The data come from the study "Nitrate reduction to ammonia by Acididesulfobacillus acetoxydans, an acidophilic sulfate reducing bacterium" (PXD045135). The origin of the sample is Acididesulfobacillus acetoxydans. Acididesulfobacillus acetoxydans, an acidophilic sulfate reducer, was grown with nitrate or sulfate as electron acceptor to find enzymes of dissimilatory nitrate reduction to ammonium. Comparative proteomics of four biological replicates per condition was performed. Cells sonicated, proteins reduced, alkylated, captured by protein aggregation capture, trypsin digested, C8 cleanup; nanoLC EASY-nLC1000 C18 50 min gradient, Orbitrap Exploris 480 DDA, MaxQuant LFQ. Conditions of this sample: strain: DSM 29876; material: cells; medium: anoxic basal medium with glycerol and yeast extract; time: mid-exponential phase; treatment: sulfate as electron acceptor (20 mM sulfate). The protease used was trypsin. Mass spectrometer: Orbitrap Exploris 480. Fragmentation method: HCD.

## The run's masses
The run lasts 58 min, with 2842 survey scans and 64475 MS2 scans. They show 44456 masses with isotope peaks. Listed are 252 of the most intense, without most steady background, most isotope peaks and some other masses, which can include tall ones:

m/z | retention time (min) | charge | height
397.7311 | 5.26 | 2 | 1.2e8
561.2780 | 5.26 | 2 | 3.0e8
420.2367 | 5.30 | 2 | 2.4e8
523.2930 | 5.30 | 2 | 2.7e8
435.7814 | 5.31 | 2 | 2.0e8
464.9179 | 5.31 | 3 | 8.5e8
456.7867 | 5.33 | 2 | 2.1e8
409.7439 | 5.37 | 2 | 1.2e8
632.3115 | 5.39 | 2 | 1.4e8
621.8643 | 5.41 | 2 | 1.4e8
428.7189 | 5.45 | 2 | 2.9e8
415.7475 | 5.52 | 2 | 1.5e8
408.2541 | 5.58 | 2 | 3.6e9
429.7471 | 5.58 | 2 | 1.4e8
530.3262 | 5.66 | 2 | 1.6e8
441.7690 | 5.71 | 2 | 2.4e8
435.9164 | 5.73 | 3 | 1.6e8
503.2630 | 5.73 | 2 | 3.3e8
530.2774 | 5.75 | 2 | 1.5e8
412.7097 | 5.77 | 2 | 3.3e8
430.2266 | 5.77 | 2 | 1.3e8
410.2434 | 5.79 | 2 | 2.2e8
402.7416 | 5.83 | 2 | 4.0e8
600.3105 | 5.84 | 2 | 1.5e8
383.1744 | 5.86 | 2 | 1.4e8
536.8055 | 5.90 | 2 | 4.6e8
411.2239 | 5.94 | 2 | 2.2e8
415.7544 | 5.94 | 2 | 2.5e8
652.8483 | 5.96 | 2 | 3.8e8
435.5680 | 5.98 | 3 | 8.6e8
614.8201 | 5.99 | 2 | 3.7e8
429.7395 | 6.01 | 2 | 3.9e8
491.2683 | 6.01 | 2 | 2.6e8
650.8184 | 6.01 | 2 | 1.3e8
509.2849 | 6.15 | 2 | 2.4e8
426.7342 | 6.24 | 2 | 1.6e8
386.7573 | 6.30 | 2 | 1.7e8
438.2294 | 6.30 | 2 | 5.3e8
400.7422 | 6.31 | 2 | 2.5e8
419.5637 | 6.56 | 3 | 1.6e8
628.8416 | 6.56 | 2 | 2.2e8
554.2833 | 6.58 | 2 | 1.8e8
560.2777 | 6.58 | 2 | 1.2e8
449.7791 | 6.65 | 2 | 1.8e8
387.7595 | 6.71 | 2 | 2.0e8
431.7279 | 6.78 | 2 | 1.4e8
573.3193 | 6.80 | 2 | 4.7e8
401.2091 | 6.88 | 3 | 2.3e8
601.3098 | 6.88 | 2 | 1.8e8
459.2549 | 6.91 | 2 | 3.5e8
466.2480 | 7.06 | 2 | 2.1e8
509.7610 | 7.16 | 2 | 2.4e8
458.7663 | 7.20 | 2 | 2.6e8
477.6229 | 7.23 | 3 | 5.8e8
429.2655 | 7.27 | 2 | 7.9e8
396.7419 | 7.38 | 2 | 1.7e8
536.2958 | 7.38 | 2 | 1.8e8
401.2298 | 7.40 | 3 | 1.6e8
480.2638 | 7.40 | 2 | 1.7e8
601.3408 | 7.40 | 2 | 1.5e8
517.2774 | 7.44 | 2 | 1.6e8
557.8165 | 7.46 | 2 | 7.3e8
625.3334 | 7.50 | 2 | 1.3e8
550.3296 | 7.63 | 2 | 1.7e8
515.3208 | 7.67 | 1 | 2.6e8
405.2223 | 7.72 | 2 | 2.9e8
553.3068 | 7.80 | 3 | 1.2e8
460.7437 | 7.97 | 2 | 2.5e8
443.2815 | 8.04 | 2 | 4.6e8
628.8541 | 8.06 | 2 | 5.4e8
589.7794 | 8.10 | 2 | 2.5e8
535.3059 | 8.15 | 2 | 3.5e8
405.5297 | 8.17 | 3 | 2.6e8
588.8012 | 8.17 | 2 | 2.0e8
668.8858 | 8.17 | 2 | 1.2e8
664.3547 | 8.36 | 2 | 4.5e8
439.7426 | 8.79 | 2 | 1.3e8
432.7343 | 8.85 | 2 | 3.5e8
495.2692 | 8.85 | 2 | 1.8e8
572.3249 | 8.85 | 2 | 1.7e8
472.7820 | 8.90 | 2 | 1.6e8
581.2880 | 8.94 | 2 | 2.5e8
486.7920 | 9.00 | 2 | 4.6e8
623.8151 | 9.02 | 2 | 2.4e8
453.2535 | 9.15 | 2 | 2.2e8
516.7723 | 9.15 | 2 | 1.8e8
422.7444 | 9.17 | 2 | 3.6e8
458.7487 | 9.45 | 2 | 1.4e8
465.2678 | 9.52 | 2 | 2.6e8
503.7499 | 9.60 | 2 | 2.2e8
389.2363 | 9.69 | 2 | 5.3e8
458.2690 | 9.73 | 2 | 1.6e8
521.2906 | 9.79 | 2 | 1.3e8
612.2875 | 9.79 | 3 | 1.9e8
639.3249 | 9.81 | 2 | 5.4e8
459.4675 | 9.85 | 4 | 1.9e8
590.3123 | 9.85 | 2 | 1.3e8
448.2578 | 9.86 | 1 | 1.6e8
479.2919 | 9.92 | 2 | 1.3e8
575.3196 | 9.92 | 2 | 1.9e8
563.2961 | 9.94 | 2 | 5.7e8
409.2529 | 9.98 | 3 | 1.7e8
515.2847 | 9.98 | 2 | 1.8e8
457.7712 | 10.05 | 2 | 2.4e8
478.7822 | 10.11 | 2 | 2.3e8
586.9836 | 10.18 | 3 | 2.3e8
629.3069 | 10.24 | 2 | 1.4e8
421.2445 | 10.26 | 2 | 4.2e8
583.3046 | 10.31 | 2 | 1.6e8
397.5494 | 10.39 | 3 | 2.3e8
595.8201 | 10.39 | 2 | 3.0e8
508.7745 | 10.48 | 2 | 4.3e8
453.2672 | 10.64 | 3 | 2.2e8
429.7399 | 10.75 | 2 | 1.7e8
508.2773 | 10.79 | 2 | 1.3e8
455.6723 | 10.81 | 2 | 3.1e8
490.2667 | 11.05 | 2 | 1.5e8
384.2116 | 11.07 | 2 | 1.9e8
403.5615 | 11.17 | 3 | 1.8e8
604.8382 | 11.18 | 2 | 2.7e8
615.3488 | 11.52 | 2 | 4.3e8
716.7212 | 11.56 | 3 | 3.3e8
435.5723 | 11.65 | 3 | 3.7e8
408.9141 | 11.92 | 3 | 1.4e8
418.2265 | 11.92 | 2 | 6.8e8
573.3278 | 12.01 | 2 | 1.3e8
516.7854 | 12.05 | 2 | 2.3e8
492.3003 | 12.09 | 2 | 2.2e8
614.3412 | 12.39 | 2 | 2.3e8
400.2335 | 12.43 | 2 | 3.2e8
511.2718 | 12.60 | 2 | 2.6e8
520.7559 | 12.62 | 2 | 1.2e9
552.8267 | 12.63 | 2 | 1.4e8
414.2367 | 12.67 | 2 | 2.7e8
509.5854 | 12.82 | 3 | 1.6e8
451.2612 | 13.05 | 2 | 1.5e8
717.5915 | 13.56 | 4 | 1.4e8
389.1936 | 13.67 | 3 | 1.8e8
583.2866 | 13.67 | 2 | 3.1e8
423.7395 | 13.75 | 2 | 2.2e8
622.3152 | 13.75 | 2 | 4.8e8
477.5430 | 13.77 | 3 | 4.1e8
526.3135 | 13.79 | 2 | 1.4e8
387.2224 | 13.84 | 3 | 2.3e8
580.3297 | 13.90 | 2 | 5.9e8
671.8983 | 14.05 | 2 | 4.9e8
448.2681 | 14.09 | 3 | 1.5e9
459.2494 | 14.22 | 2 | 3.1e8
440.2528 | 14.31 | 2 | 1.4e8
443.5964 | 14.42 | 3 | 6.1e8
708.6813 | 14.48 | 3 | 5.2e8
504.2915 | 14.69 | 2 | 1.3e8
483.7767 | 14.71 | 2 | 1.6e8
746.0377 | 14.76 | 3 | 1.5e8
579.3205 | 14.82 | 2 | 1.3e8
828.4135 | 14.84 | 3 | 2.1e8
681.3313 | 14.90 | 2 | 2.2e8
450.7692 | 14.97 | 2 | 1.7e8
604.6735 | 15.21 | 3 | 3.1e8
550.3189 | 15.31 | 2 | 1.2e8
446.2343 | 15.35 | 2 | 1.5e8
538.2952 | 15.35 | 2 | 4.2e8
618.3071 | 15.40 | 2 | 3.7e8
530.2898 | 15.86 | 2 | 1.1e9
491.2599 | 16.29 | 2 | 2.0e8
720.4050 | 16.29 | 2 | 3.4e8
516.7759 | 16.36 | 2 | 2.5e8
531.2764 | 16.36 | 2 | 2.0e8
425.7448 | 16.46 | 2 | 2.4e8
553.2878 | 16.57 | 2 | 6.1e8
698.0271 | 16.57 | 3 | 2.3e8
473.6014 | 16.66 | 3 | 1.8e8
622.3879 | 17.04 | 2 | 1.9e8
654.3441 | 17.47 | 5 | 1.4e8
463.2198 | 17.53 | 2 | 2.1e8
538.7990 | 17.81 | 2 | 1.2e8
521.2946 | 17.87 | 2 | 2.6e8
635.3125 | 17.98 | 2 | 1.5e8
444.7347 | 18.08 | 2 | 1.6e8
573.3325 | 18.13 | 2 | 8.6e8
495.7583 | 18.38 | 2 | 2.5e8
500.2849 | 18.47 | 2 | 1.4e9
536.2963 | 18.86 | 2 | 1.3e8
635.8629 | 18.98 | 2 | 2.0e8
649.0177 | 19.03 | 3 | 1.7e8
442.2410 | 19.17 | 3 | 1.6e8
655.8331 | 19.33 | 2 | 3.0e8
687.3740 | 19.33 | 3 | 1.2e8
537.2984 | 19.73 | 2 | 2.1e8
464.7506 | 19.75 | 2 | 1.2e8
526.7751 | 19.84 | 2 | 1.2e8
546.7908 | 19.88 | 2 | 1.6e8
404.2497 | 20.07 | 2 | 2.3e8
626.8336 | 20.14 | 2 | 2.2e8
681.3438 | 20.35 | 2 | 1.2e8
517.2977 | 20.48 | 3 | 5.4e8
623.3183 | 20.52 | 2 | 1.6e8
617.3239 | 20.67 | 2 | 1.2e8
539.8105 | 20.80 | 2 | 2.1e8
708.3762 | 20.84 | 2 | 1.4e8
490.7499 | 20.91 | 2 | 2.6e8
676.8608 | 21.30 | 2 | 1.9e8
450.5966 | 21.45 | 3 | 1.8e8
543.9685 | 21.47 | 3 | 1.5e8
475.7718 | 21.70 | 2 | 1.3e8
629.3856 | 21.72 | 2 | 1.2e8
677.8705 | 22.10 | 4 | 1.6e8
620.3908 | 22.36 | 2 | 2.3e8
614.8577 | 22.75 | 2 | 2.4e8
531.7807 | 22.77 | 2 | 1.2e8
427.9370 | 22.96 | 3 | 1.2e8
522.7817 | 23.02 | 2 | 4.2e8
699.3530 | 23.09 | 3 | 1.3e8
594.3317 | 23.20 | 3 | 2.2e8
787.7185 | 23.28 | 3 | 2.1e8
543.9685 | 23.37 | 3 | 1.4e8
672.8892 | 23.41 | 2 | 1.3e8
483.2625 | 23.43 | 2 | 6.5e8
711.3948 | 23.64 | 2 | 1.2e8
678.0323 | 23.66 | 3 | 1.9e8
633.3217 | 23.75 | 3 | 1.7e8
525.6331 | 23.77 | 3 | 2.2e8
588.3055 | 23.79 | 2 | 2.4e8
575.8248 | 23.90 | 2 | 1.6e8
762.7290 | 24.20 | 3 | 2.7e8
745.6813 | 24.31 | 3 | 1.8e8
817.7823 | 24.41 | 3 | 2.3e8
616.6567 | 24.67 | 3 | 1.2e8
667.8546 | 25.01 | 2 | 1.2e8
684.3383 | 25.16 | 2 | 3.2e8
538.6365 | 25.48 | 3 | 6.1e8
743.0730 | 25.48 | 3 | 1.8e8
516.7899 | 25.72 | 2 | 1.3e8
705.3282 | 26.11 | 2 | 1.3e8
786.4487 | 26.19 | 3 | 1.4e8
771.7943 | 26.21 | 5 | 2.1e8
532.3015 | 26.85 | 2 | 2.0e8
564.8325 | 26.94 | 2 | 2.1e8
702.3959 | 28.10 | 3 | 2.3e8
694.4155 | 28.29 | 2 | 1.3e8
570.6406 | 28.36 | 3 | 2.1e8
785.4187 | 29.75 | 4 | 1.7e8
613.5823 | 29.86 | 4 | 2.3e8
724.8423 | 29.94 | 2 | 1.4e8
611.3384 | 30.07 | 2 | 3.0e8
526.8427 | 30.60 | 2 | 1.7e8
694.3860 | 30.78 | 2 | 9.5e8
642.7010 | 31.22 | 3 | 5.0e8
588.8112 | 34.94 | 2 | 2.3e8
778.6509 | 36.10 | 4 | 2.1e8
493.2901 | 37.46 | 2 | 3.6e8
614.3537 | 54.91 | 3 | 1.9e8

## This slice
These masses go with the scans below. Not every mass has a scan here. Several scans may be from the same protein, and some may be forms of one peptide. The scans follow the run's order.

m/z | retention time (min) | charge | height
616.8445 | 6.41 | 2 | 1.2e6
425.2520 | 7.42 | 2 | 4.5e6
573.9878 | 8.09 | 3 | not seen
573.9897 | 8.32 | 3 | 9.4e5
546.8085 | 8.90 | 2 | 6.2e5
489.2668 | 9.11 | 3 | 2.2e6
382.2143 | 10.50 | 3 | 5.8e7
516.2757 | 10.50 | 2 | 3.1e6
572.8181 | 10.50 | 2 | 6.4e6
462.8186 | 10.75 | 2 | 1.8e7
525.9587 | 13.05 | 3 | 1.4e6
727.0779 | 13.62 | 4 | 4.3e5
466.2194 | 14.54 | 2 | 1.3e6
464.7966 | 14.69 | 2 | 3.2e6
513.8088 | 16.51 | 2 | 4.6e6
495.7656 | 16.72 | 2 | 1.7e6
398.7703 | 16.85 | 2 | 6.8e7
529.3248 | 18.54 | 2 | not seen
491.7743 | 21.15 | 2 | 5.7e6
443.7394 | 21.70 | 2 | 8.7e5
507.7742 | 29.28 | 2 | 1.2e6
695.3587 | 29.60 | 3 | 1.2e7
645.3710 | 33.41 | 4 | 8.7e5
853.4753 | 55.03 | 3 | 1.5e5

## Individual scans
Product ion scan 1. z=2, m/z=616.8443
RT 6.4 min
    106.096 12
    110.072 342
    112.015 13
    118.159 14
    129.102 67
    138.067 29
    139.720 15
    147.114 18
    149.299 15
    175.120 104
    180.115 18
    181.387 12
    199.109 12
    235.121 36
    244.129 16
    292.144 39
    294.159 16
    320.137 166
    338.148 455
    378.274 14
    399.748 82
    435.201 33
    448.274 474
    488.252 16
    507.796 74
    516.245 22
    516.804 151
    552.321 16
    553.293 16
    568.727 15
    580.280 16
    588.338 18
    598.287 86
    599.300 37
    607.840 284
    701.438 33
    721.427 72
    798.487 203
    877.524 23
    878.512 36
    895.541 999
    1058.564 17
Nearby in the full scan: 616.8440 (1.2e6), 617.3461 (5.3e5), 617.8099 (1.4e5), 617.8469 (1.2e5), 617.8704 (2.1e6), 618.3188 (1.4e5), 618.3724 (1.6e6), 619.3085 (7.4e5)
Annotated peaks: {"175.120": "y1", "701.438": "y6", "798.487": "y7", "399.748": "y7++", "895.541": "y8", "448.274": "y8++", "516.804": "y9++", "552.321": "y10++", "338.148": "b3", "435.201": "b4", "1058.564": "b10", "877.524": "y8-H2O", "878.512": "y8-NH3", "507.796": "y9-H2O++", "320.137": "b3-H2O", "607.840": "precursor-H2O++", "235.121": "HP internal", "110.072": "imm H"}
Matches:
1. EAHPPLAKVDR (confidence 0.99)
From: 4Fe-4S ferredoxin iron-sulfur binding domain protein (DEACI_2638, A0A8S0XXX1)

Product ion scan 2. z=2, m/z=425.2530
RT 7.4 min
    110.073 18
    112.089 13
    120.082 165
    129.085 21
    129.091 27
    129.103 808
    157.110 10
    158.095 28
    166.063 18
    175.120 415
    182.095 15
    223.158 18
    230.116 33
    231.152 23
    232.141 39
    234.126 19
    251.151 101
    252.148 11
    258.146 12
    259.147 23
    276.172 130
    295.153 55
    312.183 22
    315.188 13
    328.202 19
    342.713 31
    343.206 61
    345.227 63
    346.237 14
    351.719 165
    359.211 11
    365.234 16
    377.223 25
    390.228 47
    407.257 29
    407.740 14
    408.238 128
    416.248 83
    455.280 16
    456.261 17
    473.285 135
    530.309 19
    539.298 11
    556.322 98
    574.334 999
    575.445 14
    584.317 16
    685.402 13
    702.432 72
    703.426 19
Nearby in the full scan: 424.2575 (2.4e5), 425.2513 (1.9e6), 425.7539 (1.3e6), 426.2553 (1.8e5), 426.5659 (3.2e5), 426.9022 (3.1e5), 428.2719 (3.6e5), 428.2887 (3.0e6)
Annotated peaks: {"175.120": "y1", "232.141": "y2", "345.227": "y3", "473.285": "y4", "574.334": "y5", "702.432": "y6", "351.719": "y6++", "276.172": "b2", "377.223": "b3", "157.110": "y1-H2O", "158.095": "y1-NH3", "328.202": "y3-NH3", "456.261": "y4-NH3", "556.322": "y5-H2O", "685.402": "y6-NH3", "342.713": "y6-H2O++", "343.206": "y6-NH3++", "259.147": "b2-NH3", "359.211": "b3-H2O", "416.248": "precursor-H2O++", "230.116": "TQ internal", "112.089": "imm R-NH3", "120.082": "imm F"}
Matches:
1. FKTQIGR (confidence 0.99)
From: 4Fe4S-binding SPASM domain protein (DEACI_2036, A0A8S0WGU8)

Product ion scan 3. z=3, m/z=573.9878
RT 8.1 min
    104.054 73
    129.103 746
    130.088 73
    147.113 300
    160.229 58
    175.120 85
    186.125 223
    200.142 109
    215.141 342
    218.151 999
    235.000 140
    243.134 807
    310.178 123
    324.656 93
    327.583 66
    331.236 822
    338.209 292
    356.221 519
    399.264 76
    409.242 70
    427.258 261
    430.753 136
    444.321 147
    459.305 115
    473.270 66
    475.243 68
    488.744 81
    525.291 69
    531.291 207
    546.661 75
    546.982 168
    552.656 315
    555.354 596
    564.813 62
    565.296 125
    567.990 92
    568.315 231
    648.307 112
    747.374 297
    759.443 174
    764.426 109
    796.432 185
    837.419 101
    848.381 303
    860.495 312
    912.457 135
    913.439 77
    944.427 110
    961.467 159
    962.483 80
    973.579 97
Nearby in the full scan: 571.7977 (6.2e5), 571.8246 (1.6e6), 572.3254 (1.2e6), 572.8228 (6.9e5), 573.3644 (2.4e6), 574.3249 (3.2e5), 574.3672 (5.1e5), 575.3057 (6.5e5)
Annotated peaks: {"147.113": "y1", "459.305": "y4", "759.443": "y7", "860.495": "y8", "430.753": "y8++", "973.579": "y9", "796.432": "y15++", "531.291": "y15+++", "186.125": "b2", "648.307": "b6", "324.656": "b6++", "747.374": "b7", "129.103": "y1-H2O", "130.088": "y1-NH3", "764.426": "y15-CH4SO++", "564.813": "b11-H2O++", "565.296": "b11-NH3++", "552.656": "precursor-CH4SO+++", "567.990": "precursor-H2O+++", "568.315": "precursor-NH3+++", "104.054": "imm M"}
Matches:
1. KGDTVM[Oxidation]VITGKDVGRK (confidence 0.99)
From: Large ribosomal subunit protein uL24 (rplX, A0A8S0WEI2)

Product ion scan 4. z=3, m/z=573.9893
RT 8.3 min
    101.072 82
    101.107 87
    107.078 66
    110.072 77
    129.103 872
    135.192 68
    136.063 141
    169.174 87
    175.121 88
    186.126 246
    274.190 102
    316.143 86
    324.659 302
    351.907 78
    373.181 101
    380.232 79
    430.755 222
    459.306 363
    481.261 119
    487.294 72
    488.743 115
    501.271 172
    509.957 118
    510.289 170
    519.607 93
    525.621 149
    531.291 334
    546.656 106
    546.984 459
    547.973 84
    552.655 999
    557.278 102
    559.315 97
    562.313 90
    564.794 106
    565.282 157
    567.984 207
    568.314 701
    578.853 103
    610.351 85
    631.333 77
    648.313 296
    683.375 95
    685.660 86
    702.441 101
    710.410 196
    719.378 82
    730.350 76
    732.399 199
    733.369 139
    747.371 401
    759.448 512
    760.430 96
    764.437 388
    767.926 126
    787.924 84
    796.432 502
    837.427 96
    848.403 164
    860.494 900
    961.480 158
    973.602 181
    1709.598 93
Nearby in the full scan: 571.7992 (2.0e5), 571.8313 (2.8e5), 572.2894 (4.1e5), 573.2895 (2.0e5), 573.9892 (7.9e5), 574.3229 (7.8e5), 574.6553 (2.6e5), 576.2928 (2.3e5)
The same precursor as scan 3 and at about the same time. The peaks in common include scan 3's b6++, b7, y4, y7, y8, y8++, y15++ and y15+++.
Annotated peaks: {"459.306": "y4", "702.441": "y6", "759.448": "y7", "380.232": "y7++", "860.494": "y8", "430.755": "y8++", "973.602": "y9", "487.294": "y9++", "610.351": "y11++", "710.410": "y13++", "767.926": "y14++", "796.432": "y15++", "531.291": "y15+++", "186.126": "b2", "501.271": "b5", "648.313": "b6", "324.659": "b6++", "747.371": "b7", "481.261": "b9++", "631.333": "b12++", "129.103": "y1-H2O", "764.437": "y15-CH4SO++", "787.924": "y15-NH3++", "316.143": "b6-NH3++", "683.375": "b7-CH4SO", "730.350": "b7-NH3", "101.107": "a1", "719.378": "a7", "552.655": "precursor-CH4SO+++", "567.984": "precursor-H2O+++", "568.314": "precursor-NH3+++"}
Matches:
1. KGDTVM[Oxidation]VITGKDVGRK (confidence 0.99)
From: Large ribosomal subunit protein uL24 (rplX, A0A8S0WEI2)

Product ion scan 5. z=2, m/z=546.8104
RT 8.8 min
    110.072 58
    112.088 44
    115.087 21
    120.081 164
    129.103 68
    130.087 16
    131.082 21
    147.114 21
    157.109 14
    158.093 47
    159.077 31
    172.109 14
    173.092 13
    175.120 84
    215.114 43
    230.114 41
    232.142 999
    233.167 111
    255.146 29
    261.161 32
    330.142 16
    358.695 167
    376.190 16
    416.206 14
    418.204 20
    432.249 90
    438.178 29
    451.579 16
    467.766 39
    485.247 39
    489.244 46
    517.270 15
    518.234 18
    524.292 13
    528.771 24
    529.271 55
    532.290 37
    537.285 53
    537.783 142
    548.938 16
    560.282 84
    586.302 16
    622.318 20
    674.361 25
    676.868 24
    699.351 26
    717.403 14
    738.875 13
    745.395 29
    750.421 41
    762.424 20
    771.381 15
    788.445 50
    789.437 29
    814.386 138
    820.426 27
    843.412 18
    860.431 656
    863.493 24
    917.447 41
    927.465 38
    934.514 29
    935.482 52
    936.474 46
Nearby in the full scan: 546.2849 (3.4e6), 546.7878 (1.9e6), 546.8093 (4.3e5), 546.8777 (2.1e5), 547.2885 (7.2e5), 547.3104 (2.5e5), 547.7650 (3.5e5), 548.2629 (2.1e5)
Annotated peaks: {"147.114": "y1", "622.318": "y5", "750.421": "y6", "863.493": "y7", "432.249": "y7++", "467.766": "y8++", "159.077": "b2", "230.114": "b3", "129.103": "y1-H2O", "130.087": "y1-NH3", "131.082": "a2", "120.081": "imm F"}
Matches:
1. SAALKEQFAK (confidence 0.90)
From: Stage 0 sporulation protein A homolog (DEACI_0415, A0A8S0W6N8)
Apparently also in the isolation window: FLDRAAADGR/2 at m/z 546.28, with y1 175.120, y2 232.142, b2 261.161, b3 376.190, y4 418.204, y5 489.244, b4 532.290, y6 560.282, b6 674.361, b7 745.395, b8 860.431, b9 917.447

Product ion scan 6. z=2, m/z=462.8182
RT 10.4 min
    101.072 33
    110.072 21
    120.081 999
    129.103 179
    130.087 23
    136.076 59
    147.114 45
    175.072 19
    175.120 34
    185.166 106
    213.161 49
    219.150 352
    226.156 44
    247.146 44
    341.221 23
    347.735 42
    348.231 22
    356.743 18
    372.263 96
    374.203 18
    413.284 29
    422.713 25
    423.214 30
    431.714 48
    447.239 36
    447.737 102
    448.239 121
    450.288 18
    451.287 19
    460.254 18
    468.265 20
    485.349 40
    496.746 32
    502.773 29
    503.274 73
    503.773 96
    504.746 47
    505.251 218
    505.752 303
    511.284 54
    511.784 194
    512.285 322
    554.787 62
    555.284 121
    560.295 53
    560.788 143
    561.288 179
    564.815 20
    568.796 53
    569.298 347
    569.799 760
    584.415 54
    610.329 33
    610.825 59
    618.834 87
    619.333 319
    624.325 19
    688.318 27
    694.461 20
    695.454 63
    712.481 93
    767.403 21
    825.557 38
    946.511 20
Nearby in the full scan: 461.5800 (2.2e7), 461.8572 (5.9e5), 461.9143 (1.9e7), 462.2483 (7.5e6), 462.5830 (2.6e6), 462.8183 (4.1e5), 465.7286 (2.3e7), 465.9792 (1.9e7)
Annotated peaks: {"147.114": "y1", "372.263": "y3", "485.349": "y4", "584.415": "y5", "712.481": "y6", "356.743": "y6++", "825.557": "y7", "413.284": "y7++", "213.161": "b2", "341.221": "b3", "129.103": "y1-H2O", "130.087": "y1-NH3", "695.454": "y6-NH3", "348.231": "y6-NH3++", "185.166": "a2", "101.072": "imm Q"}
Matches:
1. VLQVLPKK (confidence 0.90)
From: Large ribosomal subunit protein uL24 (rplX, A0A8S0WEI2)

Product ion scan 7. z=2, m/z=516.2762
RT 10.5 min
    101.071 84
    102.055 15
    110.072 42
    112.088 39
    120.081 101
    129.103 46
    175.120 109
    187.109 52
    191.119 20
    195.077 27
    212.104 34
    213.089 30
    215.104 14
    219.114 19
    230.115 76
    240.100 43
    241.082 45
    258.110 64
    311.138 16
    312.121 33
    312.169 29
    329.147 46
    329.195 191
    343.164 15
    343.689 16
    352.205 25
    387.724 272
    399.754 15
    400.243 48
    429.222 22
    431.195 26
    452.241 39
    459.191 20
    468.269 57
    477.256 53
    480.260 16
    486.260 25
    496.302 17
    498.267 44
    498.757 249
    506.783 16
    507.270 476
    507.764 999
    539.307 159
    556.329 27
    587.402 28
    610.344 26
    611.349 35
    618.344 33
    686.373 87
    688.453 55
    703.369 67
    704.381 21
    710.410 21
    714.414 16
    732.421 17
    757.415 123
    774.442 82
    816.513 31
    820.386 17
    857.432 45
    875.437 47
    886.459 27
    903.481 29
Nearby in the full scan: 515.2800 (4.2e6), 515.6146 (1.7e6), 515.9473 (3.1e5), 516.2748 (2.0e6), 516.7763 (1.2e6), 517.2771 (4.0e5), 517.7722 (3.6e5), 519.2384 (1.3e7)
Annotated peaks: {"175.120": "y1", "329.195": "y3", "556.329": "y5", "352.205": "y6++", "774.442": "y7", "387.724": "y7++", "903.481": "y8", "452.241": "y8++", "258.110": "b2", "329.147": "b3", "857.432": "b8", "429.222": "b8++", "312.169": "y3-NH3", "468.269": "y4-NH3", "539.307": "y5-NH3", "686.373": "y6-NH3", "343.689": "y6-NH3++", "757.415": "y7-NH3", "886.459": "y8-NH3", "240.100": "b2-H2O", "241.082": "b2-NH3", "311.138": "b3-H2O", "312.121": "b3-NH3", "459.191": "b4-NH3", "101.071": "a1", "230.115": "a2", "507.270": "precursor-H2O++", "507.764": "precursor-NH3++", "191.119": "AF-CO internal", "219.114": "AF internal", "102.055": "imm E", "112.088": "imm R-NH3", "120.081": "imm F"}
Matches:
1. QEAFARPGR (confidence 0.99)
From: Tryptophan synthase alpha chain (trpA, A0A8S0WGP0)

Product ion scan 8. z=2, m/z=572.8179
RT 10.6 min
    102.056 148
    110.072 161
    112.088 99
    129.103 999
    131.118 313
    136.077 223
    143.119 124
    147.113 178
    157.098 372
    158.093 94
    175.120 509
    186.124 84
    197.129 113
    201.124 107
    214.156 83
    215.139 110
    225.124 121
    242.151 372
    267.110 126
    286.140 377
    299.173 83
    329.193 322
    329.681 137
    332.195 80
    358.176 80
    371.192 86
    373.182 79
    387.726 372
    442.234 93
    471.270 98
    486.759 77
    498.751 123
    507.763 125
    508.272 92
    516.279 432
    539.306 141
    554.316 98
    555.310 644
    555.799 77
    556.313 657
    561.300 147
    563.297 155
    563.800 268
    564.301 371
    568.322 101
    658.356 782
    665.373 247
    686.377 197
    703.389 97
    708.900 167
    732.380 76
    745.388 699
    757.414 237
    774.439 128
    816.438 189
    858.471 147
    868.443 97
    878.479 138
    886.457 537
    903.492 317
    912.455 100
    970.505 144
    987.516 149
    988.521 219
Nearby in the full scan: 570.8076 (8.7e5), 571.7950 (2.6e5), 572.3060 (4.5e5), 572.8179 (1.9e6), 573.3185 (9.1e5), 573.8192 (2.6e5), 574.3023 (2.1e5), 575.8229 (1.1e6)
Compared with scan 7, this peptide measures about 113.08 Da heavier. The two peak together, so the shorter may have broken off the longer in the ion source. The peaks in common include that scan's y1, y3, y7, y7++ and y8. Moved by the same mass: scan 7's b2 to 371.192 (b3 here), b3 to 442.234 (b4 here), b8 to 970.505 (b9 here).
Annotated peaks: {"175.120": "y1", "329.193": "y3", "703.389": "y6", "774.439": "y7", "387.726": "y7++", "903.492": "y8", "516.279": "y9++", "242.151": "b2", "371.192": "b3", "442.234": "b4", "816.438": "b7", "970.505": "b9", "158.093": "y1-NH3", "539.306": "y5-NH3", "686.377": "y6-NH3", "757.414": "y7-NH3", "886.457": "y8-NH3", "507.763": "y9-NH3++", "225.124": "b2-NH3", "214.156": "a2", "563.800": "precursor-H2O++", "564.301": "precursor-NH3++", "102.056": "imm E", "112.088": "imm R-NH3"}
Matches:
1. LQEAFARPGR (confidence 0.99)
From: Tryptophan synthase alpha chain (trpA, A0A8S0WGP0)

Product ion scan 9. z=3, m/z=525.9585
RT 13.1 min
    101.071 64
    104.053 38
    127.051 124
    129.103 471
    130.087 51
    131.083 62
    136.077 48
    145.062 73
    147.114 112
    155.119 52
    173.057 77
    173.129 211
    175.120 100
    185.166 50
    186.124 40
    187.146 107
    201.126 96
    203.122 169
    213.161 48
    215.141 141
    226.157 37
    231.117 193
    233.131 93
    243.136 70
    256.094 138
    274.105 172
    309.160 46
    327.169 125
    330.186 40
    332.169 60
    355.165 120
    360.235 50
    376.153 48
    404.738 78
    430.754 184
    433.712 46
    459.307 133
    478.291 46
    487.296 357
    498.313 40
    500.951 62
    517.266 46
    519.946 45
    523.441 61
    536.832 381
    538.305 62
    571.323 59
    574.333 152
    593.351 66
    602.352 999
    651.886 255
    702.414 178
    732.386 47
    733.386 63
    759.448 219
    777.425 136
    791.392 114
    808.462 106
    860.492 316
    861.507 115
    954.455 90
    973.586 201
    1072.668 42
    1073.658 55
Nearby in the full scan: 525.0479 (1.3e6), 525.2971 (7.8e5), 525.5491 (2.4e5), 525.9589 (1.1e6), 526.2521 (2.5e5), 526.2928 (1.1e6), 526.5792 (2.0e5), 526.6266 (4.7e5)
Against scan 3, the neutral mass is about 144.09 Da lighter. Shared peaks include that scan's y1, y4, y7, y8, y8++ and y9.
Annotated peaks: {"147.114": "y1", "360.235": "y3", "459.307": "y4", "574.333": "y5", "759.448": "y7", "860.492": "y8", "430.754": "y8++", "973.586": "y9", "487.296": "y9++", "536.832": "y10++", "602.352": "y11++", "651.886": "y12++", "702.414": "y13++", "173.057": "b2", "274.105": "b3", "129.103": "y1-H2O", "130.087": "y1-NH3", "478.291": "y9-H2O++", "593.351": "y11-H2O++", "256.094": "b3-H2O", "355.165": "b4-H2O", "145.062": "a2", "173.129": "TV-CO internal", "185.166": "VI-CO internal", "186.124": "GK internal", "187.146": "IT-CO internal", "201.126": "TV internal", "203.122": "VM-CO internal", "213.161": "VI internal", "215.141": "IT internal", "231.117": "VM internal", "330.186": "VMV internal", "104.053": "imm M"}
Matches:
1. GDTVMVITGKDVGRK (confidence 0.99)
From: Large ribosomal subunit protein uL24 (rplX, A0A8S0WEI2)

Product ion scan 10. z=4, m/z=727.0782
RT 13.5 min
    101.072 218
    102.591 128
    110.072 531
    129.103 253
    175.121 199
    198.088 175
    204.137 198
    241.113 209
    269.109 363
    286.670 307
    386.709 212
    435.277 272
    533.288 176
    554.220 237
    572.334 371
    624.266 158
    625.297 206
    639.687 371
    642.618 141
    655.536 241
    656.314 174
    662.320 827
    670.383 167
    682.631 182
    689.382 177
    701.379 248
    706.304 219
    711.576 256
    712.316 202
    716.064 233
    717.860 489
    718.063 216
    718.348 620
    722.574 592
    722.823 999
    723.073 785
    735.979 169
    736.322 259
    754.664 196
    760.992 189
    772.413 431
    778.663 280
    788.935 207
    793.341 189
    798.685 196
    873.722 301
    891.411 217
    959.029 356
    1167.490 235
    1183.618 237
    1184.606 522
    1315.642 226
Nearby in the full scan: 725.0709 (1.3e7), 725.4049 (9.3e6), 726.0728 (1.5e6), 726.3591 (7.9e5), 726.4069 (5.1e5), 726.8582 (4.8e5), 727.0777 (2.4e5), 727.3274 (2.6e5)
Annotated peaks: none made
Matches: no confident match

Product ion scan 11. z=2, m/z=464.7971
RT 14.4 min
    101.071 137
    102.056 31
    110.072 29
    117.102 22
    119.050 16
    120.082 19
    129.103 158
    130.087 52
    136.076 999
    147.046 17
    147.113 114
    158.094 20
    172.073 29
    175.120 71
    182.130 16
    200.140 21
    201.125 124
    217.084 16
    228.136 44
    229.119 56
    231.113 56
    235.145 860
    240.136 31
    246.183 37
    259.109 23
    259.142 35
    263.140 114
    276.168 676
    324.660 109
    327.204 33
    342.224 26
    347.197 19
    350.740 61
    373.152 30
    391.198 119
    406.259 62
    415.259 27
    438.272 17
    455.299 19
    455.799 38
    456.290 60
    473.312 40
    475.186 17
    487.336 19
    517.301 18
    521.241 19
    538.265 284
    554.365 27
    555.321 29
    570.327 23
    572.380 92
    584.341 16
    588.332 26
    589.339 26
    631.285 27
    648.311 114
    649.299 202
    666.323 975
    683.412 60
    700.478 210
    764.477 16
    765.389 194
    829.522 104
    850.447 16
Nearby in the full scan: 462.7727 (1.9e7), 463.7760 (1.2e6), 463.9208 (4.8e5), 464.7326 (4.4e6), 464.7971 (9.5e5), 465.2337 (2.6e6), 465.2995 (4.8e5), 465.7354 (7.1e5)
Annotated peaks: {"147.113": "y1", "246.183": "y2", "473.312": "y4", "572.380": "y5", "700.478": "y6", "350.740": "y6++", "829.522": "y7", "415.259": "y7++", "229.119": "b2", "456.290": "b4", "570.327": "b5", "683.412": "b6", "129.103": "y1-H2O", "130.087": "y1-NH3", "455.299": "y4-H2O", "342.224": "y6-NH3++", "406.259": "y7-H2O++", "438.272": "b4-H2O", "764.477": "b7-H2O", "201.125": "a2", "455.799": "precursor-H2O++", "102.056": "imm E"}
Matches:
1. VEKVNIVK (confidence 0.99)
From: Large ribosomal subunit protein uL24 (rplX, A0A8S0WEI2)

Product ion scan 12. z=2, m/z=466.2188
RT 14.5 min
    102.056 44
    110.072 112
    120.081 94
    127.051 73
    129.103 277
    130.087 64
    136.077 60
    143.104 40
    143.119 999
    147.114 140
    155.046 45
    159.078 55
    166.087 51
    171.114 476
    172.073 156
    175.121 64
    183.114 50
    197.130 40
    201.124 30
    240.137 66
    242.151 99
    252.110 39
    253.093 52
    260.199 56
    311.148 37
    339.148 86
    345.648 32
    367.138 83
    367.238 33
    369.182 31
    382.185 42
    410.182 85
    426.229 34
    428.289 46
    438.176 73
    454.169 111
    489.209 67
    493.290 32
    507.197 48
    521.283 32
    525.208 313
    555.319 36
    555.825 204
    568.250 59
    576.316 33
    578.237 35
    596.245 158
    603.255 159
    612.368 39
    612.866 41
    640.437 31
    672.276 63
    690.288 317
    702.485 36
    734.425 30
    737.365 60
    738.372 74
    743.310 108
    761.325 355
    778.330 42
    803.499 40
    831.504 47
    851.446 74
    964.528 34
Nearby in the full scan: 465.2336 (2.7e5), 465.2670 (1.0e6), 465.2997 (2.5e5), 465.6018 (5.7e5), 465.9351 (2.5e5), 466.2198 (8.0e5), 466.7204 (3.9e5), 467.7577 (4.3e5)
Annotated peaks: {"166.087": "y1", "489.209": "y4", "603.255": "y6", "690.288": "y7", "345.648": "y7++", "761.325": "y8", "171.114": "b2", "242.151": "b3", "672.276": "y7-H2O", "743.310": "y8-H2O", "143.119": "a2", "159.078": "AS internal", "252.110": "GGH internal", "253.093": "HD internal", "367.138": "GGHD internal", "110.072": "imm H", "120.081": "imm F"}
Matches:
1. GLASGGHDAF (confidence 0.99)
From: Stage 0 sporulation protein A homolog (DEACI_0415, A0A8S0W6N8)

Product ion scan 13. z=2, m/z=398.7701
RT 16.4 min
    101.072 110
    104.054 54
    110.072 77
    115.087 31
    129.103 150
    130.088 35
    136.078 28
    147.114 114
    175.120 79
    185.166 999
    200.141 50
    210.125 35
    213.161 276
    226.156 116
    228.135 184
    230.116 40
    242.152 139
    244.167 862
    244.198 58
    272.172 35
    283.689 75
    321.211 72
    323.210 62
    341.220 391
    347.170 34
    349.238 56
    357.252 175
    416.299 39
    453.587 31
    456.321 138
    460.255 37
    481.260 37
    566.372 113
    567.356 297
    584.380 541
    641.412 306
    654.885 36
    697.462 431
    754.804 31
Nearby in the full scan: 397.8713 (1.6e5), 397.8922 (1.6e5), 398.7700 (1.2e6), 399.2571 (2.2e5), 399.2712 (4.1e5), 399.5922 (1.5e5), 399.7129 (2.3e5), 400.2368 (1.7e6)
Compared with scan 6, the neutral mass is about 128.10 Da lighter. Recurring here: scan 6's b2, b3 and y1. Moved by the same mass: that scan's y3 to 244.167 (y2 here), y4 to 357.252 (y3 here), y5 to 456.321 (y4 here), y6 to 584.380 (y5 here), y7 to 697.462 (y6 here).
Annotated peaks: {"147.114": "y1", "244.167": "y2", "357.252": "y3", "456.321": "y4", "584.380": "y5", "697.462": "y6", "349.238": "y6++", "213.161": "b2", "341.220": "b3", "129.103": "y1-H2O", "130.088": "y1-NH3", "226.156": "y2-H2O", "567.356": "y5-NH3", "323.210": "b3-H2O", "185.166": "a2", "200.141": "QV-CO internal", "228.135": "QV internal", "242.152": "LQ internal", "101.072": "imm Q"}
Matches:
1. VLQVLPK (confidence 0.99)
From: Large ribosomal subunit protein uL24 (rplX, A0A8S0WEI2)

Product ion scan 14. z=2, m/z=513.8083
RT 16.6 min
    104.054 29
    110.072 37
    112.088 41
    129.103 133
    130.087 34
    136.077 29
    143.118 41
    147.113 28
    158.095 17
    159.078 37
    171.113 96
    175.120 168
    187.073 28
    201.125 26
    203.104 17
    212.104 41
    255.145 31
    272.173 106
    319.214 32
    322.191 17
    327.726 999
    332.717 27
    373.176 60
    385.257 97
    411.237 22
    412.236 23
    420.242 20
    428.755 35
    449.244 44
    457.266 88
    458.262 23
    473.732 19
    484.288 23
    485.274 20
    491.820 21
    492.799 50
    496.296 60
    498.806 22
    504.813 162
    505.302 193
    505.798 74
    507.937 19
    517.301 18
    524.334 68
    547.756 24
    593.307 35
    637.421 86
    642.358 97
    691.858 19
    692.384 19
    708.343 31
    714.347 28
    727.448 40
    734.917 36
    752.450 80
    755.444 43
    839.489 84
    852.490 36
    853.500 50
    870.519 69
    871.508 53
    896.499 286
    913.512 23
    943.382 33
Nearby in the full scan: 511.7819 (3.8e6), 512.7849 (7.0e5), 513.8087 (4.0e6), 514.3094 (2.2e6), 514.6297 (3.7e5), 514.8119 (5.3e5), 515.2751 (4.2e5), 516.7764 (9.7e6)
Annotated peaks: {"175.120": "y1", "272.173": "y2", "385.257": "y3", "327.726": "y5++", "428.755": "y7++", "457.266": "y8++", "171.113": "b2", "373.176": "b4", "642.358": "b6", "755.444": "b7", "852.490": "b8", "158.095": "y1-NH3", "255.145": "y2-NH3", "524.334": "y4-NH3", "637.421": "y5-NH3", "319.214": "y5-NH3++", "752.450": "y6-NH3", "420.242": "y7-NH3++", "896.499": "y8-NH3", "143.118": "a2", "727.448": "a7", "505.302": "precursor-NH3++", "112.088": "imm R-NH3"}
Matches:
1. LGSDLRLPR (confidence 0.99)
From: Tryptophan synthase alpha chain (trpA, A0A8S0WGP0)

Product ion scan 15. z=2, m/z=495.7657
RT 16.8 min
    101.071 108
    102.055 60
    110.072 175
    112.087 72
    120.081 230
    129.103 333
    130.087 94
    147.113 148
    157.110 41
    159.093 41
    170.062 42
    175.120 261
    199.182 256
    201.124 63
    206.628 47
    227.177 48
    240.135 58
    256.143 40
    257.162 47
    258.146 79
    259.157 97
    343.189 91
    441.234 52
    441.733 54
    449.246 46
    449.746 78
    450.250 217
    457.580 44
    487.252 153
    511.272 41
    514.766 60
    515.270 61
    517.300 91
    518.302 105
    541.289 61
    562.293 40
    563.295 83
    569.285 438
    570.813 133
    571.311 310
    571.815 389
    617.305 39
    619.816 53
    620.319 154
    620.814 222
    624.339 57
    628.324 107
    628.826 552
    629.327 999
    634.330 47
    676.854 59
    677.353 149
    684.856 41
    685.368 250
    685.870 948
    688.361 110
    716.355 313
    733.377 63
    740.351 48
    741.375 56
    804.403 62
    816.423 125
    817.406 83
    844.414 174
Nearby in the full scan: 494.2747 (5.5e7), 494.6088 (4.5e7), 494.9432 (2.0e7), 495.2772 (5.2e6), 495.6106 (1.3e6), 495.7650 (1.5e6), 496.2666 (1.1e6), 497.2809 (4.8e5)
Annotated peaks: {"147.113": "y1", "343.189": "b2", "569.285": "b4", "716.355": "b5", "844.414": "b6", "129.103": "y1-H2O", "130.087": "y1-NH3", "257.162": "y2-H2O", "258.146": "y2-NH3", "541.289": "a4", "688.361": "a5", "816.423": "a6", "487.252": "precursor-NH3++", "101.071": "imm Q", "102.055": "imm E", "112.087": "imm R-NH3", "120.081": "imm F", "159.093": "imm W"}
Matches:
1. RWPEFQK (confidence 0.95)
From: 4Fe4S-binding SPASM domain protein (DEACI_2036, A0A8S0WGU8)

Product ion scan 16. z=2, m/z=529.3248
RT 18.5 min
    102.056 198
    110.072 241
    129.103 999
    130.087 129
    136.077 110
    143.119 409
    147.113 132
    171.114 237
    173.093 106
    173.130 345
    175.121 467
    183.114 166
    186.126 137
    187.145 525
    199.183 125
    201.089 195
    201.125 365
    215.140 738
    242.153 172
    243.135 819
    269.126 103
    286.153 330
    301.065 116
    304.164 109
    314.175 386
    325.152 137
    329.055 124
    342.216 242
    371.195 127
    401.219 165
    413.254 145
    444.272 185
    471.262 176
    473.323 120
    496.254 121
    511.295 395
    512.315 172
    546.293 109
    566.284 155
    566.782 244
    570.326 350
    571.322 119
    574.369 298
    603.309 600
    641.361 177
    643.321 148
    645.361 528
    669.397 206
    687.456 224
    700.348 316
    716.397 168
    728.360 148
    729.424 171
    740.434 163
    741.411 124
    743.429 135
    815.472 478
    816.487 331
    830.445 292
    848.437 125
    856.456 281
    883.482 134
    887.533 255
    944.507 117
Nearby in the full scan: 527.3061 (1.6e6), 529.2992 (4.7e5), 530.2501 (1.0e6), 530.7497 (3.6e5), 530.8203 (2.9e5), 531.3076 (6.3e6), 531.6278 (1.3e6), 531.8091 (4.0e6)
Annotated peaks: {"175.121": "y1", "473.323": "y4", "574.369": "y5", "687.456": "y6", "816.487": "y7", "887.533": "y8", "444.272": "y8++", "171.114": "b2", "242.153": "b3", "371.195": "b4", "143.119": "a2", "102.056": "imm E"}
Matches:
1. GLAELTGIKR (confidence 0.99)
From: CO dehydrogenase flavoprotein C-terminal domain (DEACI_0300, A0A8S0W5B7)

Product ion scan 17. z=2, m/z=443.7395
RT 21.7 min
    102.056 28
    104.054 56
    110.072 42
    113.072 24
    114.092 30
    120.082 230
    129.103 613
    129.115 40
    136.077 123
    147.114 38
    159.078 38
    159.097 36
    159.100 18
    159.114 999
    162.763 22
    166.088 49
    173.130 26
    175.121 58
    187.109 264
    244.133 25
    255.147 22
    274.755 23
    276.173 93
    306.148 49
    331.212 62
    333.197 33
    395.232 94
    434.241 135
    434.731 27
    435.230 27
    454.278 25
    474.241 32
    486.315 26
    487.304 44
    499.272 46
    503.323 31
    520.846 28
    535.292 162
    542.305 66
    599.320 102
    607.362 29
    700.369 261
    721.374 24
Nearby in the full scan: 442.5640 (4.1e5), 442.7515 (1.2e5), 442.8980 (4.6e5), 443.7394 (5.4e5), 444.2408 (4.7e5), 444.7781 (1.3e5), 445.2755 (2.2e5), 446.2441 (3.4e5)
Annotated peaks: {"166.088": "y1", "395.232": "y3", "542.305": "y4", "599.320": "y5", "700.369": "y6", "187.109": "b2", "474.241": "b5-H2O", "159.114": "a2", "434.731": "precursor-H2O++", "435.230": "precursor-NH3++", "159.078": "TG internal", "276.173": "FK internal", "306.148": "TGF internal", "333.197": "GFK internal", "434.241": "TGFK internal", "120.082": "imm F"}
Matches:
1. SVTGFKTF (confidence 0.99)
From: Uncharacterized protein (DEACI_1345, A0A8S0WF57)

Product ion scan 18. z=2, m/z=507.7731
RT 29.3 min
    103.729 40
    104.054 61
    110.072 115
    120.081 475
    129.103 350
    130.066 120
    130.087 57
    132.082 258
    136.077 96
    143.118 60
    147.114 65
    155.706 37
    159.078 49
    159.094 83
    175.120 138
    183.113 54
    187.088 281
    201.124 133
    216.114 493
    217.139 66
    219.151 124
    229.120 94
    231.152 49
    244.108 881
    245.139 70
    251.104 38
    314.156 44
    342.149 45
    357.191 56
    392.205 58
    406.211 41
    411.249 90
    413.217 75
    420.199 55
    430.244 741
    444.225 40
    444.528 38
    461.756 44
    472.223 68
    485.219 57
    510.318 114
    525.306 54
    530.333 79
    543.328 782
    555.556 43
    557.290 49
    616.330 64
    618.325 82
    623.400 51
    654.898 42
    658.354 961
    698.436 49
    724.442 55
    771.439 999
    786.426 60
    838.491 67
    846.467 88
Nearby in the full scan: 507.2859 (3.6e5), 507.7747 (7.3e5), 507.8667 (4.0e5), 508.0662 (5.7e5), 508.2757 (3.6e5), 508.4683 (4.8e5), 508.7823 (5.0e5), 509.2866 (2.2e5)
Annotated peaks: {"175.120": "y1", "430.244": "y4", "543.328": "y5", "658.354": "y6", "771.439": "y7", "244.108": "b2", "357.191": "b3", "472.223": "b4", "413.217": "y4-NH3", "216.114": "a2", "444.225": "a4", "159.078": "AS internal", "201.124": "LD-CO internal", "229.120": "LD internal", "159.094": "imm W"}
Matches:
1. GWLDLPASR (confidence 0.99)
From: 4Fe4S-binding SPASM domain protein (DEACI_2036, A0A8S0WGU8)

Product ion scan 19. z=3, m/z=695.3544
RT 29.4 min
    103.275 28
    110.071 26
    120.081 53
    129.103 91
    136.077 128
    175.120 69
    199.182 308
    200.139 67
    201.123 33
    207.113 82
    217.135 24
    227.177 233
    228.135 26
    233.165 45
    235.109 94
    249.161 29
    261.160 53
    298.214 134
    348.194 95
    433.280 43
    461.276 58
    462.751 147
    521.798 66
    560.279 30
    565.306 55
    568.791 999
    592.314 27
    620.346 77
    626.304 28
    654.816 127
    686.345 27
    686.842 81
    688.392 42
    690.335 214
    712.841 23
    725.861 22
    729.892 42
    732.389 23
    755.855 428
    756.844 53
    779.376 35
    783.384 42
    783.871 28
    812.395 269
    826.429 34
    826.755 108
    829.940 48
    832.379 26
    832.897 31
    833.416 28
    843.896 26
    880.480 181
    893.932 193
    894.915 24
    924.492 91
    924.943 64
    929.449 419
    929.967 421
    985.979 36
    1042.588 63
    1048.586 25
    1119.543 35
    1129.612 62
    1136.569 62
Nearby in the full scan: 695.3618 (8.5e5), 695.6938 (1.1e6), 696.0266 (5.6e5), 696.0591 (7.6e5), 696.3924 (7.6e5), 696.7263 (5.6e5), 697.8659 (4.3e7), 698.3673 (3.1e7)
Annotated peaks: {"175.120": "y1", "924.492": "y7", "462.751": "y7++", "1136.569": "y9", "568.791": "y9++", "626.304": "y10++", "654.816": "y11++", "690.335": "y12++", "755.855": "y13++", "812.395": "y14++", "893.932": "y15++", "929.449": "y16++", "227.177": "b2", "298.214": "b3", "461.276": "b4", "1119.543": "y9-NH3", "560.279": "y9-NH3++", "199.182": "a2", "433.280": "a4", "201.123": "SL internal", "207.113": "AY-CO internal", "235.109": "AY internal", "348.194": "IAY internal", "136.077": "imm Y"}
Matches:
1. LIAYLMAGDPDYETSLRR (confidence 0.99)
From: Tryptophan synthase alpha chain (trpA, A0A8S0WGP0)

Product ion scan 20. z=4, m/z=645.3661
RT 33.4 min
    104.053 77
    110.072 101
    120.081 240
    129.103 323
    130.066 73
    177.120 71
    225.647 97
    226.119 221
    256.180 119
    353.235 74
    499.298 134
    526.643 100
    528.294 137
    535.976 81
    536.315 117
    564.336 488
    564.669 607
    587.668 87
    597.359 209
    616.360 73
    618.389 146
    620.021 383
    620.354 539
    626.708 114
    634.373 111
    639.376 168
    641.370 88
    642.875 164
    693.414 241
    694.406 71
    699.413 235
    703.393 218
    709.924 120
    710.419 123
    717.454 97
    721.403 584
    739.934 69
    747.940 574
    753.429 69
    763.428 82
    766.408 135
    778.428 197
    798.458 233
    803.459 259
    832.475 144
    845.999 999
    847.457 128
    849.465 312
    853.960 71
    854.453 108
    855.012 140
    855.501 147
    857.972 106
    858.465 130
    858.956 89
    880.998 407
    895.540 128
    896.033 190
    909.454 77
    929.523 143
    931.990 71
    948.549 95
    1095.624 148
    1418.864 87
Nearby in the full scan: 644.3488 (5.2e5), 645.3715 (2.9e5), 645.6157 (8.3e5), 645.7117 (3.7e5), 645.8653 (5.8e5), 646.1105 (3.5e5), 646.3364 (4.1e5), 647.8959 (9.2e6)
Annotated peaks: {"528.294": "y5", "641.370": "y6", "778.428": "y7", "849.465": "y8", "948.549": "y9", "1095.624": "y10", "1418.864": "y13", "709.924": "y13++", "753.429": "y14++", "832.475": "y16++", "880.998": "y17++", "587.668": "y17+++", "929.523": "y18++", "620.021": "y18+++", "256.180": "b2", "353.235": "b3", "177.120": "b3++", "225.647": "b4++", "634.373": "b6", "721.403": "b7", "120.081": "b2-NH3++", "616.360": "b6-H2O", "703.393": "b7-H2O", "693.414": "a7", "110.072": "imm H", "620.354": "y18+++ isotope"}
Matches:
1. RVPPPSSPPSASPLLFVAHLANAPR (confidence 0.99)
From: 4Fe-4S ferredoxin iron-sulfur binding domain protein (DEACI_2638, A0A8S0XXX1)

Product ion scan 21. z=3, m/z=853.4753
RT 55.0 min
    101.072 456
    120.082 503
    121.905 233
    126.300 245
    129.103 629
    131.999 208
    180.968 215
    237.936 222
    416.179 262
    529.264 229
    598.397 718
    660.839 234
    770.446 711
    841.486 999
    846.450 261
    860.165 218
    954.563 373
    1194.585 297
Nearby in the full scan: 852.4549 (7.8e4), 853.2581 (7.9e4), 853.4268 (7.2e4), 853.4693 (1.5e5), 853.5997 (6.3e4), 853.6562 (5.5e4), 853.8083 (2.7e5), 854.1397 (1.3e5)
Annotated peaks: {"598.397": "y5", "770.446": "y7", "841.486": "y8", "954.563": "y9", "416.179": "b5", "529.264": "b6", "846.450": "b9", "129.103": "y1-H2O", "101.072": "imm Q", "120.082": "imm F"}
Matches:
1. TADGAIFLGPLTTFAQIAGDPLLQK (confidence 0.90)
From: CO dehydrogenase flavoprotein C-terminal domain (DEACI_0300, A0A8S0W5B7)

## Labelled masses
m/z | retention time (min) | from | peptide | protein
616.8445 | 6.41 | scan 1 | EAHPPLAKVDR | 4Fe-4S ferredoxin iron-sulfur binding domain protein (A0A8S0XXX1)
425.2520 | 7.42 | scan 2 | FKTQIGR | 4Fe4S-binding SPASM domain protein (A0A8S0WGU8)
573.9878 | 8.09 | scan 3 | KGDTVM[Oxidation]VITGKDVGRK | rplX
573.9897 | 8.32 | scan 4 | KGDTVM[Oxidation]VITGKDVGRK | rplX
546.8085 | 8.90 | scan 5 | SAALKEQFAK | Stage 0 sporulation protein A homolog (A0A8S0W6N8)
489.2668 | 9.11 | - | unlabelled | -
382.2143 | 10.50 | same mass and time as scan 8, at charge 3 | LQEAFARPGR | trpA
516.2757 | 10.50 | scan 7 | QEAFARPGR | trpA
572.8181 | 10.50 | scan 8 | LQEAFARPGR | trpA
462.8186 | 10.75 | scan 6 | VLQVLPKK | rplX
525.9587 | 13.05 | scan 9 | GDTVMVITGKDVGRK | rplX
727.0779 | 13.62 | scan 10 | unlabelled | -
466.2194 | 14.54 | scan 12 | GLASGGHDAF | Stage 0 sporulation protein A homolog (A0A8S0W6N8)
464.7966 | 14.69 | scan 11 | VEKVNIVK | rplX
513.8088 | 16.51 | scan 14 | LGSDLRLPR | trpA
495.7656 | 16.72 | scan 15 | RWPEFQK | 4Fe4S-binding SPASM domain protein (A0A8S0WGU8)
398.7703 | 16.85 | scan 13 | VLQVLPK | rplX
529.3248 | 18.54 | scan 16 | GLAELTGIKR | CO dehydrogenase flavoprotein C-terminal domain (A0A8S0W5B7)
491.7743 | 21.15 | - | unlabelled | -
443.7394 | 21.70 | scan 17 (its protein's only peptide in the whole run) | SVTGFKTF | Uncharacterized protein (A0A8S0WF57) (rests on one peptide)
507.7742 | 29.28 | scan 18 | GWLDLPASR | 4Fe4S-binding SPASM domain protein (A0A8S0WGU8)
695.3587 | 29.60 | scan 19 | LIAYLMAGDPDYETSLRR | trpA
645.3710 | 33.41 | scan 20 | RVPPPSSPPSASPLLFVAHLANAPR | 4Fe-4S ferredoxin iron-sulfur binding domain protein (A0A8S0XXX1)
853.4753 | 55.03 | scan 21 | TADGAIFLGPLTTFAQIAGDPLLQK | CO dehydrogenase flavoprotein C-terminal domain (A0A8S0W5B7)

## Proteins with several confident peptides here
- Scans 1 and 20: 2 peptides of 4Fe-4S ferredoxin iron-sulfur binding domain protein (DEACI_2638, A0A8S0XXX1). These scans cover residues 47-82 of its 392 residues.
- Scans 2, 15 and 18: 3 peptides of 4Fe4S-binding SPASM domain protein (DEACI_2036, A0A8S0WGU8). These scans cover residues 79-85 and 266-281 of its 452 residues.
- Scans 3, 4, 6, 9, 11 and 13: 5 peptides of Large ribosomal subunit protein uL24 (rplX, A0A8S0WEI2). These scans cover residues 12-27, 30-37 and 42-49 of its 111 residues.
- Scans 5 and 12: 2 peptides of Stage 0 sporulation protein A homolog (DEACI_0415, A0A8S0W6N8). These scans cover residues 157-166 and 552-561 of its 561 residues.
- Scans 7, 8, 14 and 19: 4 peptides of Tryptophan synthase alpha chain (trpA, A0A8S0WGP0). These scans cover residues 5-14, 19-36 and 202-210 of its 279 residues.
- Scans 16 and 21: 2 peptides of CO dehydrogenase flavoprotein C-terminal domain (DEACI_0300, A0A8S0W5B7). These scans cover residues 54-88 of its 294 residues.